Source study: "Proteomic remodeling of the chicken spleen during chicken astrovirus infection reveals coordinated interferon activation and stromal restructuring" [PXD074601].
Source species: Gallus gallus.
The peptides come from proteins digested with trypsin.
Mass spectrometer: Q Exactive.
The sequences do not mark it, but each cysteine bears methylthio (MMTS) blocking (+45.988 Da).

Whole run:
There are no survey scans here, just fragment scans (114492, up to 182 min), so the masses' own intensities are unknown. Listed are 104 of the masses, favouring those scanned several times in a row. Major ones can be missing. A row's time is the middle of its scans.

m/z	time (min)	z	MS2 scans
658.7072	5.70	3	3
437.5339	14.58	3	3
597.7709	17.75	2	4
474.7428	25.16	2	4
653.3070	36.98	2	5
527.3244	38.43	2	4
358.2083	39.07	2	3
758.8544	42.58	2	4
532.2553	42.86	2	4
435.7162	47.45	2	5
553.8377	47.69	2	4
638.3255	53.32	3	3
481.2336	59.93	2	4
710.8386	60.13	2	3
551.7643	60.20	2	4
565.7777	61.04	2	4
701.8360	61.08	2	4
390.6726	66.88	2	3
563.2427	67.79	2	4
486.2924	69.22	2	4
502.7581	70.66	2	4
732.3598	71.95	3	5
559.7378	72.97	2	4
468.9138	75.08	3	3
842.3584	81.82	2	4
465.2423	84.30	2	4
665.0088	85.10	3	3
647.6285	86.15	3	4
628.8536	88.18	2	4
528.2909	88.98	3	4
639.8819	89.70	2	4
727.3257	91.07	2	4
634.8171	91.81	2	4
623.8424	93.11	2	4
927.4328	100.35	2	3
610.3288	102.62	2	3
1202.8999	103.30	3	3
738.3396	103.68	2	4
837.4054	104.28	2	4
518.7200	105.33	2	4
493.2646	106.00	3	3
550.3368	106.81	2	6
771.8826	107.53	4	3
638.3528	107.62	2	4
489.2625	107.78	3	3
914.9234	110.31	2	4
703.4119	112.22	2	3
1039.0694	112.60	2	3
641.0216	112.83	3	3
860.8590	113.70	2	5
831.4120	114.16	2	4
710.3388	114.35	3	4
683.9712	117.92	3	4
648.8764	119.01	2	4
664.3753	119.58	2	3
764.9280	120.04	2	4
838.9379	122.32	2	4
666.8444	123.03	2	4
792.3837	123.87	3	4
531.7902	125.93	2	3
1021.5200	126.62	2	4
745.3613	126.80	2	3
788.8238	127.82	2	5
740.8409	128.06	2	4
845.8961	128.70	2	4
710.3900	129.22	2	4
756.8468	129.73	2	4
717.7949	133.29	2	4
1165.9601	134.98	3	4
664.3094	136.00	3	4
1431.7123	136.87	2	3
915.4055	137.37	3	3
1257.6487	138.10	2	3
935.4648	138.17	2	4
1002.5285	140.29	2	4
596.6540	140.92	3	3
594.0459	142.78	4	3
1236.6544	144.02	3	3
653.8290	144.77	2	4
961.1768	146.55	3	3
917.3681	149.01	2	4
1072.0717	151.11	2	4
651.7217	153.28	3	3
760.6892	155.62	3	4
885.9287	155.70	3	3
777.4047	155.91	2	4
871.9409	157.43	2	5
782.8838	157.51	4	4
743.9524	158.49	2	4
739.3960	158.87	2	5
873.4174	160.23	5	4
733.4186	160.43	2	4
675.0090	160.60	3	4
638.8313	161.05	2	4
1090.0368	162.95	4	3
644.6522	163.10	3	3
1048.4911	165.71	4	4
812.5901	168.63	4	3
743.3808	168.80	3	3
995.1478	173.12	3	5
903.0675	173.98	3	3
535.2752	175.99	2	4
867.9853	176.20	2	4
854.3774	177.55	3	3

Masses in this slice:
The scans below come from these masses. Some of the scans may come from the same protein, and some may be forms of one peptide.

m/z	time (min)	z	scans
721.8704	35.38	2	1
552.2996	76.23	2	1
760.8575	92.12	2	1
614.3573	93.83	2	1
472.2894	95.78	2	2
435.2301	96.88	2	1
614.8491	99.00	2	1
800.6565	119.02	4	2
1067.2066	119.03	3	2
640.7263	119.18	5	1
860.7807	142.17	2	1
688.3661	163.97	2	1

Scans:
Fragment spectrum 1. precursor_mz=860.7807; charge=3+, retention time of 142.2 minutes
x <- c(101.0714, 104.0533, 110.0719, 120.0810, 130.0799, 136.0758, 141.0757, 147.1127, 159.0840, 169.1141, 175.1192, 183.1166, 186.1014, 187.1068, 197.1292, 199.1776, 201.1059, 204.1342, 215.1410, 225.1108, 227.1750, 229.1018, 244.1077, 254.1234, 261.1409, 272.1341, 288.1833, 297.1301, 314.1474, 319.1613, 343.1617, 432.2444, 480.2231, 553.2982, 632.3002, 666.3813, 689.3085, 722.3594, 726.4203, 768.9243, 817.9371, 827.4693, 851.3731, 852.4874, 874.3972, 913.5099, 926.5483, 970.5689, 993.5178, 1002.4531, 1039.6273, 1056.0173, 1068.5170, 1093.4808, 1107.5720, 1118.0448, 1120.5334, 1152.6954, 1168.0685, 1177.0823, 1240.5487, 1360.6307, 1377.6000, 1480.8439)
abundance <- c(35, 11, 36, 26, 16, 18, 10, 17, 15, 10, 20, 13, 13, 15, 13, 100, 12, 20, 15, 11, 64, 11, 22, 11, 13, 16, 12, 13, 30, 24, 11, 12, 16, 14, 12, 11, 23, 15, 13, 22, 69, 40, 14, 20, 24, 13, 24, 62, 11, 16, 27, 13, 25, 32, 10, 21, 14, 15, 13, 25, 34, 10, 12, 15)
Best match: LILEATISHLQNLMQNQNNEQK selected as M+1 [probable, 90%]
Fragment ions:
ion	m/z
Q immonium	101.0714
M immonium	104.0533
H immonium	110.0719
y(1)	147.1127
a(2)	199.1776
b(2)	227.1750
y(5)	632.3002
y(7)	874.3972
y(8)	1002.4531
y(18)^2+	1056.0173
y(19)^2+	1120.5334
y(20)-18^2+	1168.0685
y(20)^2+	1177.0823
y(11)	1360.6307

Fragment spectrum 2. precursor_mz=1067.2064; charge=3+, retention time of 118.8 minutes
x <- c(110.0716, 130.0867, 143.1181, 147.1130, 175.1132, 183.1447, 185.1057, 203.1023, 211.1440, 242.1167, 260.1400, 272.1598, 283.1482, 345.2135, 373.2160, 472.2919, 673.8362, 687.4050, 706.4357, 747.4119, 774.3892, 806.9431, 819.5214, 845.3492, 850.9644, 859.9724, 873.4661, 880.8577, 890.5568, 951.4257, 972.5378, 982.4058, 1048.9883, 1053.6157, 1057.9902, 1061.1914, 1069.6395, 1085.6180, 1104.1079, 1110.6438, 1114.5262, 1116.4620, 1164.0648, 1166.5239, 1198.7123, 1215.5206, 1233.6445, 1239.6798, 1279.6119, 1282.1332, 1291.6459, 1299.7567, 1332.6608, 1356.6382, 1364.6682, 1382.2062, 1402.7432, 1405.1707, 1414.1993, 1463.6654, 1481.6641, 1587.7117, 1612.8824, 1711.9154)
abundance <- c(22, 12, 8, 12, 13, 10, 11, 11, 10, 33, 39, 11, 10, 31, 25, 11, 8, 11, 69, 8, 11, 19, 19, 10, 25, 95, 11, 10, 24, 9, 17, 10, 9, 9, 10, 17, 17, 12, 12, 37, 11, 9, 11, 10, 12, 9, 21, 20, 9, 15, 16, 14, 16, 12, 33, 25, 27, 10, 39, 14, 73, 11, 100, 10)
Best match: TAVIDHHNYDISDPGQHTLIVADAENLLK [probable, 90%]
Fragment ions:
ion	m/z
H immonium	110.0716
y(1)-17	130.0867
y(1)	147.1130
b(3)	272.1598
y(6)	687.4050
b(7)	774.3892
y(16)-18^2+	850.9644
y(16)^2+	859.9724
y(8)	873.4661
y(9)	972.5378
b(19)-18^2+	1048.9883
b(19)^2+	1057.9902
parent-18^3+	1061.1914
y(10)	1085.6180
b(20)^2+	1114.5262
b(21)^2+	1164.0648
b(10)	1166.5239
y(11)	1198.7123
b(11)	1279.6119
y(23)^2+	1282.1332
y(12)	1299.7567
b(26)-18^2+	1405.1707
b(13)-18	1463.6654
b(13)	1481.6641
Likely also present: TTGIVM(+15.99)DSGDGVTHTVPIYEGYALPHAILR (3+), giving b(2) 203.1023, y(6) 706.4357, y(7) 819.5214, y(8) 890.5568, y(9) 1053.6157, y(10) 1110.6438, y(11) 1239.6798, y(12) 1402.7432, y(14) 1612.8824

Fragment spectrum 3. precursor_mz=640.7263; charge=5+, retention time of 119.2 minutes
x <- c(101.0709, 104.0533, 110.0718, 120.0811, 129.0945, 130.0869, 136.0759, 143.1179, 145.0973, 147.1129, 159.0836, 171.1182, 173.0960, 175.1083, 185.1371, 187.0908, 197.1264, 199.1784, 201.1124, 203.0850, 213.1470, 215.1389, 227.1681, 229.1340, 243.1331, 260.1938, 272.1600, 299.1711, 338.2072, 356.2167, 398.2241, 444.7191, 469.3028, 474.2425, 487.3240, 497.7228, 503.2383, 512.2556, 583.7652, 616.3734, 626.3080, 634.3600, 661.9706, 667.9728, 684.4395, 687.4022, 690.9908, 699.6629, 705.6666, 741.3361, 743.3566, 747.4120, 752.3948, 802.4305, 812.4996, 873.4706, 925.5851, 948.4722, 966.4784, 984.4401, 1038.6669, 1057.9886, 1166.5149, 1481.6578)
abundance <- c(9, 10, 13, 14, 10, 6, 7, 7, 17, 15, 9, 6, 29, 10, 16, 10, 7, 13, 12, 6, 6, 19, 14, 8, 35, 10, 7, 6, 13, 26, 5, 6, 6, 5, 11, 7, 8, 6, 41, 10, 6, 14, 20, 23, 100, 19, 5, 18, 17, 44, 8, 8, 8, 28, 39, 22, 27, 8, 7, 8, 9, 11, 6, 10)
The same neutral mass as scan 2, in a different charge state and at about the same time. The peaks in common include scan 2's b(3), b(10), b(13), b(19)^2+, y(1), y(6) and y(8).
Best match: TAVIDHHNYDISDPGQHTLIVADAENLLK [confident, 99%]
Fragment ions:
ion	m/z
Q immonium	101.0709
H immonium	110.0718
y(1)-17	130.0869
Y immonium	136.0759
a(2)	145.0973
y(1)	147.1129
y(2)	260.1938
b(3)	272.1600
b(8)^2+	444.7191
y(4)	487.3240
int IDHH	503.2383
b(10)^2+	583.7652
y(5)	616.3734
b(18)^3+	667.9728
y(6)	687.4022
b(19)^3+	705.6666
b(13)^2+	741.3361
b(20)^3+	743.3566
y(7)	802.4305
y(8)	873.4706
b(19)^2+	1057.9886
b(10)	1166.5149
b(13)	1481.6578
Likely also present: ELLLQPVIISR (2+), giving b(2) 243.1331, b(3) 356.2167, b(4) 469.3028, y(6) 684.4395, y(7) 812.4996, y(8) 925.5851, y(9) 1038.6669

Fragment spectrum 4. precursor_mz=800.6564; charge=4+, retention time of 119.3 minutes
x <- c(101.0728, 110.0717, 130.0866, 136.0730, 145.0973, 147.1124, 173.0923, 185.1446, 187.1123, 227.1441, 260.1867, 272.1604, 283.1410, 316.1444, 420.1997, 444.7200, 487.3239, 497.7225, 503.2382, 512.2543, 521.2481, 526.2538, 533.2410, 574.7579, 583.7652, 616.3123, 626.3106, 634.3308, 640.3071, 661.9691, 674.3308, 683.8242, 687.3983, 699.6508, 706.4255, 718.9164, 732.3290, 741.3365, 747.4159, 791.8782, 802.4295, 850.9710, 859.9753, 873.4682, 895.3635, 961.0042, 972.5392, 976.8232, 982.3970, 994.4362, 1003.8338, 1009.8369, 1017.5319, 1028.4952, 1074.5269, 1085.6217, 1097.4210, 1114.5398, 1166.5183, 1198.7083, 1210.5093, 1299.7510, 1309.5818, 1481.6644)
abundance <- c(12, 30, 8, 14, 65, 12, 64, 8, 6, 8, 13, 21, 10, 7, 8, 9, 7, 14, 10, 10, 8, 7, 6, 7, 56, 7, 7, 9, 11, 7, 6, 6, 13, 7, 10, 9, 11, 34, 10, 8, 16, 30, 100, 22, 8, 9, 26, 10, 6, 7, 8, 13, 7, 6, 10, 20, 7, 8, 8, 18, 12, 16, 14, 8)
The same neutral mass as scan 2, at another charge. Shared peaks include scan 2's y(1), y(6), y(8), y(9), y(10), y(11), y(12) and y(16)^2+.
Best match: TAVIDHHNYDISDPGQHTLIVADAENLLK [confident, 99%]
Fragment ions:
ion	m/z
H immonium	110.0717
y(1)-17	130.0866
a(2)	145.0973
y(1)	147.1124
b(2)	173.0923
b(3)	272.1604
int PGQ	283.1410
int PGQH	420.1997
b(8)^2+	444.7200
y(4)	487.3239
int IDHH	503.2382
int PGQHT	521.2481
b(9)^2+	526.2538
b(10)-18^2+	574.7579
b(10)^2+	583.7652
int PGQHTL	634.3308
b(11)^2+	640.3071
b(12)^2+	683.8242
y(6)	687.3983
b(13)-18^2+	732.3290
b(13)^2+	741.3365
y(7)	802.4295
y(16)-18^2+	850.9710
y(16)^2+	859.9753
y(8)	873.4682
y(18)^2+	961.0042
y(9)	972.5392
y(26)^3+	976.8232
y(27)^3+	1009.8369
y(10)	1085.6217
b(20)^2+	1114.5398
b(10)	1166.5183
y(11)	1198.7083
y(12)	1299.7510
b(13)	1481.6644

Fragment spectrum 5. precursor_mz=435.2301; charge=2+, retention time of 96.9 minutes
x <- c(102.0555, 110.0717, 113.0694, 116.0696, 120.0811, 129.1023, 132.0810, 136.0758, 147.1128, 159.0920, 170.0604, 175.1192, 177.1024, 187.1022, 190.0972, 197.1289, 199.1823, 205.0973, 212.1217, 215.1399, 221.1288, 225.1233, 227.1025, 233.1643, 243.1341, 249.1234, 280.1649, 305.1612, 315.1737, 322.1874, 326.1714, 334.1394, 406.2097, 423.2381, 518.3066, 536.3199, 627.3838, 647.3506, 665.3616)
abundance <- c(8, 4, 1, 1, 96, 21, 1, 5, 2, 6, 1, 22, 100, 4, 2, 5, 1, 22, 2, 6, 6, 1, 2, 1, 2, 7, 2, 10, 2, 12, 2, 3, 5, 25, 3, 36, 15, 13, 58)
Best match: GFELTFR [confident, 99%]
Fragment ions:
ion	m/z
E immonium	102.0555
F immonium	120.0811
y(1)	175.1192
a(2)	177.1024
int LT-18	197.1289
b(2)	205.0973
int LT	215.1399
int TF-28	221.1288
int EL-18	225.1233
int EL	243.1341
int TF	249.1234
y(2)-17	305.1612
y(2)	322.1874
b(3)	334.1394
y(3)-17	406.2097
y(3)	423.2381
y(4)-18	518.3066
y(4)	536.3199
y(5)-18	647.3506
y(5)	665.3616

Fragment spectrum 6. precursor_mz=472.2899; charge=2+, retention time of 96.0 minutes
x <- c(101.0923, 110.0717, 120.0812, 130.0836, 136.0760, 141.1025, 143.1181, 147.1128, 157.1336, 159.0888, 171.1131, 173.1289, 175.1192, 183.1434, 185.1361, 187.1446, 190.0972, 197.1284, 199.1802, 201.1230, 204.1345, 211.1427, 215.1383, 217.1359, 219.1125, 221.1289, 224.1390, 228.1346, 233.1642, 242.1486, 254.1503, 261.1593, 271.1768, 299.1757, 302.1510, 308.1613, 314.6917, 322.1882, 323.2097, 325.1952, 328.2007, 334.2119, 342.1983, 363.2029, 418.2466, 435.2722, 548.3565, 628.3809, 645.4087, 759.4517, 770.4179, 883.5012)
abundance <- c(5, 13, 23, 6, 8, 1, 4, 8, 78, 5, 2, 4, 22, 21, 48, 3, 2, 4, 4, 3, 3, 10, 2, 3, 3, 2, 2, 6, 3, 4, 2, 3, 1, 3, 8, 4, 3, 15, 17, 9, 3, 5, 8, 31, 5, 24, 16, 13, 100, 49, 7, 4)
Best match: ALNPILFR [confident, 99%]
Fragment ions:
ion	m/z
F immonium	120.0812
a(2)	157.1336
y(1)	175.1192
int PI	211.1427
int LN	228.1346
int LF-28	233.1642
int LF	261.1593
a(3)	271.1768
b(3)	299.1757
y(5)-17^2+	314.6917
y(2)	322.1882
y(5)^2+	323.2097
y(3)-17	418.2466
y(3)	435.2722
y(4)	548.3565
y(5)-17	628.3809
y(5)	645.4087
y(6)	759.4517

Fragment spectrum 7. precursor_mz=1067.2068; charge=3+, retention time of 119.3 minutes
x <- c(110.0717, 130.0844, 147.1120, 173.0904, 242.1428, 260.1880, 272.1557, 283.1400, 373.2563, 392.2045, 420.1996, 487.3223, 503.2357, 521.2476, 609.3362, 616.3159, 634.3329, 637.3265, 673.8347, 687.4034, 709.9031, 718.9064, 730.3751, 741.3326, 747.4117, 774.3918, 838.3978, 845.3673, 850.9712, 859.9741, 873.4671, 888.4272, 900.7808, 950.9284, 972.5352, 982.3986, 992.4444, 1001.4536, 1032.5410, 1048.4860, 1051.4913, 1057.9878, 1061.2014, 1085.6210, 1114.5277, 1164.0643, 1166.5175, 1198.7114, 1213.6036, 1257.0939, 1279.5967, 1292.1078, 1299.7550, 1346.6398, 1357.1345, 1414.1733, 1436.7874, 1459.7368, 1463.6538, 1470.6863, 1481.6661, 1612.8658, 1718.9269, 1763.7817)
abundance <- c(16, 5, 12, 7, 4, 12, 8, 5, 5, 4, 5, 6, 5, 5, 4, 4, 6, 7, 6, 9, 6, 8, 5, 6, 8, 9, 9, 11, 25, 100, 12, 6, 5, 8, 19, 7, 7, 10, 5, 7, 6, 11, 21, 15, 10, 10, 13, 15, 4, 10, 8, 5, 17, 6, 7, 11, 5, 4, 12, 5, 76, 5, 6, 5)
Same precursor as scan 2. Recurring here: scan 2's y(1), y(6), y(8), y(9), y(10), y(11), y(12) and y(16)^2+.
Best match: TAVIDHHNYDISDPGQHTLIVADAENLLK [confident, 99%]
Fragment ions:
ion	m/z
H immonium	110.0717
y(1)-17	130.0844
y(1)	147.1120
b(2)	173.0904
b(3)	272.1557
int PGQ	283.1400
int PGQH	420.1996
y(4)	487.3223
int IDHH	503.2357
int PGQHT	521.2476
a(6)	609.3362
b(6)	637.3265
y(6)	687.4034
y(13)-18^2+	709.9031
y(13)^2+	718.9064
b(13)^2+	741.3326
b(7)	774.3918
y(16)-18^2+	850.9712
y(16)^2+	859.9741
y(8)	873.4671
b(8)	888.4272
b(17)^2+	950.9284
y(9)	972.5352
b(18)-18^2+	992.4444
b(18)^2+	1001.4536
b(9)	1051.4913
b(19)^2+	1057.9878
parent-18^3+	1061.2014
y(10)	1085.6210
b(20)^2+	1114.5277
b(21)^2+	1164.0643
b(10)	1166.5175
y(11)	1198.7114
y(22)^2+	1213.6036
b(23)^2+	1257.0939
b(11)	1279.5967
y(12)	1299.7550
b(25)^2+	1357.1345
b(26)^2+	1414.1733
y(13)	1436.7874
b(13)-18	1463.6538
b(27)^2+	1470.6863
b(13)	1481.6661
y(16)	1718.9269
b(16)	1763.7817

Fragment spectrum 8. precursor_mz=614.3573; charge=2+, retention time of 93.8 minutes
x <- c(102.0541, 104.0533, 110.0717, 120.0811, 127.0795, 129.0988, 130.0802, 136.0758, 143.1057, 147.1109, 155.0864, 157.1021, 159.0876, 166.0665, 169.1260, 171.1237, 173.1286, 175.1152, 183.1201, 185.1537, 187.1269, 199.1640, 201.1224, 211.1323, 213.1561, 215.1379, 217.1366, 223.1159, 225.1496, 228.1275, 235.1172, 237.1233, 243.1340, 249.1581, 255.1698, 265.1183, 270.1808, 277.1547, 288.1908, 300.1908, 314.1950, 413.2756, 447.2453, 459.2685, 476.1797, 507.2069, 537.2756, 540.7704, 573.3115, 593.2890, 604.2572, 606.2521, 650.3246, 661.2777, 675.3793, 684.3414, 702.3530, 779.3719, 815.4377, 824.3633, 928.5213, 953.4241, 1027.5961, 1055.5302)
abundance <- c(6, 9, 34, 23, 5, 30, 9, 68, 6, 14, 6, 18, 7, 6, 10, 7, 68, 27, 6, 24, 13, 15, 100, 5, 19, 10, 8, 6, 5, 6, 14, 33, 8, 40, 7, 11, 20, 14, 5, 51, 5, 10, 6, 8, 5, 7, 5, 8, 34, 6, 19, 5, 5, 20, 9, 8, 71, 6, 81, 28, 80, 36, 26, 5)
Best match: SLVLLENGNLR [confident, 99%]
Fragment ions:
ion	m/z
E immonium	102.0541
a(2)	173.1286
b(2)	201.1224
int LE-28	215.1379
int LE	243.1340
b(3)	300.1908
b(4)	413.2756
y(4)	459.2685
y(5)	573.3115
y(6)-18	684.3414
y(6)	702.3530
y(7)	815.4377
y(8)	928.5213
y(9)	1027.5961

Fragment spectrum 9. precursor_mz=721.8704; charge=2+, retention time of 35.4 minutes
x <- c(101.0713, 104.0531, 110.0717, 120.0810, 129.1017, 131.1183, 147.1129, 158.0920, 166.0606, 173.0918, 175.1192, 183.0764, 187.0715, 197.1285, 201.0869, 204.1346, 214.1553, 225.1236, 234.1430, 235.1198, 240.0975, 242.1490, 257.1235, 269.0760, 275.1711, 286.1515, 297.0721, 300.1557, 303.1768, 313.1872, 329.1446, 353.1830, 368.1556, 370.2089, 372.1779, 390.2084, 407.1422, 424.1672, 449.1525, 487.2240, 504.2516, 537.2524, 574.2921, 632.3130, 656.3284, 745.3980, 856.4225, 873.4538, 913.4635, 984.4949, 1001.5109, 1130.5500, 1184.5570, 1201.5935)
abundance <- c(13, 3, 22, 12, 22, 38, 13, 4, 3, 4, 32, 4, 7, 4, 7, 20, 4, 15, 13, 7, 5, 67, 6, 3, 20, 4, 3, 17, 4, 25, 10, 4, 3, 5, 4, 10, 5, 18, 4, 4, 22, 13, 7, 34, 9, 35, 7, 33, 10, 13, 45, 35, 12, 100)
Best match: LQAEQQLQNSQR [confident, 99%]
Fragment ions:
ion	m/z
Q immonium	101.0713
y(1)-17	158.0920
int AE-28	173.0918
y(1)	175.1192
int AE-18	183.0764
int AE	201.0869
a(2)	214.1553
b(2)-17	225.1236
b(2)	242.1490
int QQ	257.1235
y(2)-17	286.1515
y(2)	303.1768
b(3)	313.1872
int QAE	329.1446
int QQL	370.2089
y(3)	390.2084
y(4)-17	487.2240
y(4)	504.2516
y(5)	632.3130
y(11)-18^2+	656.3284
y(6)	745.3980
y(7)-17	856.4225
y(7)	873.4538
y(8)-17	984.4949
y(8)	1001.5109
y(9)	1130.5500
y(10)-17	1184.5570
y(10)	1201.5935

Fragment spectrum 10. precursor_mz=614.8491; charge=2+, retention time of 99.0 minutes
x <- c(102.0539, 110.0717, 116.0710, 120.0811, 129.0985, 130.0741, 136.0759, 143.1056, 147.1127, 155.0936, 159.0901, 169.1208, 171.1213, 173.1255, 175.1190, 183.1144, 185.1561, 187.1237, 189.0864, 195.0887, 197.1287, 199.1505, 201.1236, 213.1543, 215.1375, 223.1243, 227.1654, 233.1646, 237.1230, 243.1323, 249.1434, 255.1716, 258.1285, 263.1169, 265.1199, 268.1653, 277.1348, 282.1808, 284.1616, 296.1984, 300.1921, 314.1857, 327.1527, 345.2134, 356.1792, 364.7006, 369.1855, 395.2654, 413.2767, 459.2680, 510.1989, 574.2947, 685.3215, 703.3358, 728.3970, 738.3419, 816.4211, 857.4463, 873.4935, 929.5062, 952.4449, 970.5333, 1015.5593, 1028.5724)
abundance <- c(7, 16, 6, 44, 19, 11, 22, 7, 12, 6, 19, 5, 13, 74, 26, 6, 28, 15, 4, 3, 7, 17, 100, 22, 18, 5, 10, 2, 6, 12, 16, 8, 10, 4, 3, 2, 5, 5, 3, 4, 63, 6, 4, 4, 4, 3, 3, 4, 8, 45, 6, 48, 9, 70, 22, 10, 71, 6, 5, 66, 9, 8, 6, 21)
Compared with scan 8, this peptide measures about 0.98 Da heavier. The peaks in common include that scan's b(2), b(3), b(4) and y(4). Moved by the same mass: scan 8's y(5) to 574.2947, y(6) to 703.3358, y(7) to 816.4211, y(8) to 929.5062, y(9) to 1028.5724.
Best match: SLVLLEN(+0.98)GNLR [confident, 99%]
Fragment ions:
ion	m/z
E immonium	102.0539
y(1)	175.1190
b(2)-18	183.1144
b(2)	201.1236
int LE-28	215.1375
int LE	243.1323
b(3)-18	282.1808
b(3)	300.1921
b(4)-18	395.2654
b(4)	413.2767
y(4)	459.2680
y(5)	574.2947
y(6)-18	685.3215
y(6)	703.3358
y(7)	816.4211
y(8)	929.5062
y(9)	1028.5724

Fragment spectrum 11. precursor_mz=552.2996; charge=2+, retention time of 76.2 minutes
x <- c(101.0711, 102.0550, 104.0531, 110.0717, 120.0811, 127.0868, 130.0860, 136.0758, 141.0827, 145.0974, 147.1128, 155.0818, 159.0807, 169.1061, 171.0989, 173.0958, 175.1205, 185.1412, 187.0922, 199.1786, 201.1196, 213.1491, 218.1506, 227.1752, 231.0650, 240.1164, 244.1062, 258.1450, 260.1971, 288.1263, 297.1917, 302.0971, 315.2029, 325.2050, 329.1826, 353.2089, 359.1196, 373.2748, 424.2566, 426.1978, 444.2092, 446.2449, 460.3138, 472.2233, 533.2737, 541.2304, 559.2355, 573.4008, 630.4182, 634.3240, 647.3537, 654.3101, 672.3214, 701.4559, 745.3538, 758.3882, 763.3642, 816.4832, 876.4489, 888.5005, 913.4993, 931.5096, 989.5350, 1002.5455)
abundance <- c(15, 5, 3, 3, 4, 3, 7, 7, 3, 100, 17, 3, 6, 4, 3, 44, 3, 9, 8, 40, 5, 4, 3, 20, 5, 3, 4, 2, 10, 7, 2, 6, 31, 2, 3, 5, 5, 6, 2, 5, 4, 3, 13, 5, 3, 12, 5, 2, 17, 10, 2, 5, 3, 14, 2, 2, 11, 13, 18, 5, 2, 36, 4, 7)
Best match: TADDAGLSLIK [confident, 99%]
Fragment ions:
ion	m/z
y(1)-17	130.0860
a(2)	145.0974
y(1)	147.1128
b(2)-18	155.0818
int GLS	258.1450
y(2)	260.1971
int ADD	302.0971
int AGLS	329.1826
int DDAG	359.1196
y(4)	460.3138
y(5)	573.4008
y(6)	630.4182
y(7)	701.4559
y(8)	816.4832
y(9)-18	913.4993
y(9)	931.5096
y(10)	1002.5455
Likely also present: LLLETSMPAK (2+), giving y(2) 218.1506, b(2) 227.1752, y(3) 315.2029, y(4) 446.2449, y(5) 533.2737, y(6) 634.3240, y(7) 763.3642, y(8) 876.4489, y(9) 989.5350

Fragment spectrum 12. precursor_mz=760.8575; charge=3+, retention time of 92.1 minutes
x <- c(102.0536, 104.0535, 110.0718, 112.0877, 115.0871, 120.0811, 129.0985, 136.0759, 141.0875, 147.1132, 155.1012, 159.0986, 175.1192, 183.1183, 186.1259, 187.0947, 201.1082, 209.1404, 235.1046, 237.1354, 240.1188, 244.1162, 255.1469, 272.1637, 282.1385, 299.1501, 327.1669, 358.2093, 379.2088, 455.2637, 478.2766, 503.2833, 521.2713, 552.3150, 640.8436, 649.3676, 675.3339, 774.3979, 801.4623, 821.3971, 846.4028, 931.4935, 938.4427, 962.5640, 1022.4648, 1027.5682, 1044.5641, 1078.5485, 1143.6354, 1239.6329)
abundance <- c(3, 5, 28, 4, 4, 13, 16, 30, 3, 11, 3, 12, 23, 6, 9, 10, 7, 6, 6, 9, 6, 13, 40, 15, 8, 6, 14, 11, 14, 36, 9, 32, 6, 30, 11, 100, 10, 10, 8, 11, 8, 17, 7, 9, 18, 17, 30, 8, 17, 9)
Best match: no confident match

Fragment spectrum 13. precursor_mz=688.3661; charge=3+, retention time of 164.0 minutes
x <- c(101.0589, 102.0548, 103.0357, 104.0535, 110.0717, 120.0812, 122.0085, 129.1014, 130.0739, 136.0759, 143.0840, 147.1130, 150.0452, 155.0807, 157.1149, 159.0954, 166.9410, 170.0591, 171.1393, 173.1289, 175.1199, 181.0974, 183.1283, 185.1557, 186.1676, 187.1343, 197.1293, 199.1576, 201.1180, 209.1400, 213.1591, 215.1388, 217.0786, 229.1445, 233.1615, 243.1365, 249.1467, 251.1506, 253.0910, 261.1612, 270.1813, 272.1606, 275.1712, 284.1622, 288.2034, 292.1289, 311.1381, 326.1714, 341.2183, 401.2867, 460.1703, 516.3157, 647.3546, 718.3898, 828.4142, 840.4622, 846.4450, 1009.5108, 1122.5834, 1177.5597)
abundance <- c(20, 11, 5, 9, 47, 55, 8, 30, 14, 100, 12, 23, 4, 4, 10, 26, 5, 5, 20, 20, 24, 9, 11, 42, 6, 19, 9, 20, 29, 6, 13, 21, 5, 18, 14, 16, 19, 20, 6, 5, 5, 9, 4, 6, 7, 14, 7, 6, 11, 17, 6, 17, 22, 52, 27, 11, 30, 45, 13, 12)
Best match: VIGVDQSEIIYQAMDIIR [confident, 99%]
Fragment ions:
ion	m/z
E immonium	102.0548
M immonium	104.0535
Y immonium	136.0759
y(1)	175.1199
b(2)	213.1591
b(3)	270.1813
y(2)	288.2034
y(3)	401.2867
int DQSE	460.1703
y(4)	516.3157
y(5)	647.3546
y(6)	718.3898
b(8)	828.4142
y(7)	846.4450
y(8)	1009.5108
y(9)	1122.5834

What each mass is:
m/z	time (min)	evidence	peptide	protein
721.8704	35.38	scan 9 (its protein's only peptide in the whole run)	LQAEQQLQNSQR	TRAF3IP3 (rests on one peptide)
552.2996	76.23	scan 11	TADDAGLSLIK	DDOST
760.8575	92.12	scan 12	unlabelled	-
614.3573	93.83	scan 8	SLVLLENGNLR	a variant or close relative of DDOST
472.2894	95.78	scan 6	ALNPILFR	DDOST
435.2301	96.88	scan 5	GFELTFR	DDOST
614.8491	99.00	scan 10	SLVLLEN(+0.98)GNLR	a variant or close relative of DDOST
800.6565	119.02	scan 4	TAVIDHHNYDISDPGQHTLIVADAENLLK	DDOST
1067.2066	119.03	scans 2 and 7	TAVIDHHNYDISDPGQHTLIVADAENLLK	DDOST
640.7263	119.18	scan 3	TAVIDHHNYDISDPGQHTLIVADAENLLK	DDOST
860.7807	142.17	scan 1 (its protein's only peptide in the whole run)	LILEATISHLQNLMQNQNNEQK selected as M+1	TRAF3IP3 (rests on one peptide)
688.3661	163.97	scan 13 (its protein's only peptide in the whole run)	VIGVDQSEIIYQAMDIIR	PRMT3 (rests on one peptide)

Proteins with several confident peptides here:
- Scans 1 and 9: 2 peptides of TRAF3 interacting protein 3 (TRAF3IP3, A0A8V1AFD1). These scans cover residues 246-257 and 358-379 of its 555 residues.
- Scans 2, 3, 4, 5, 6, 7, 8, 10 and 11: 5 peptides of Dolichyl-diphosphooligosaccharide--protein glycosyltransferase 48 kDa subunit (DDOST, P48440) or of its close relatives.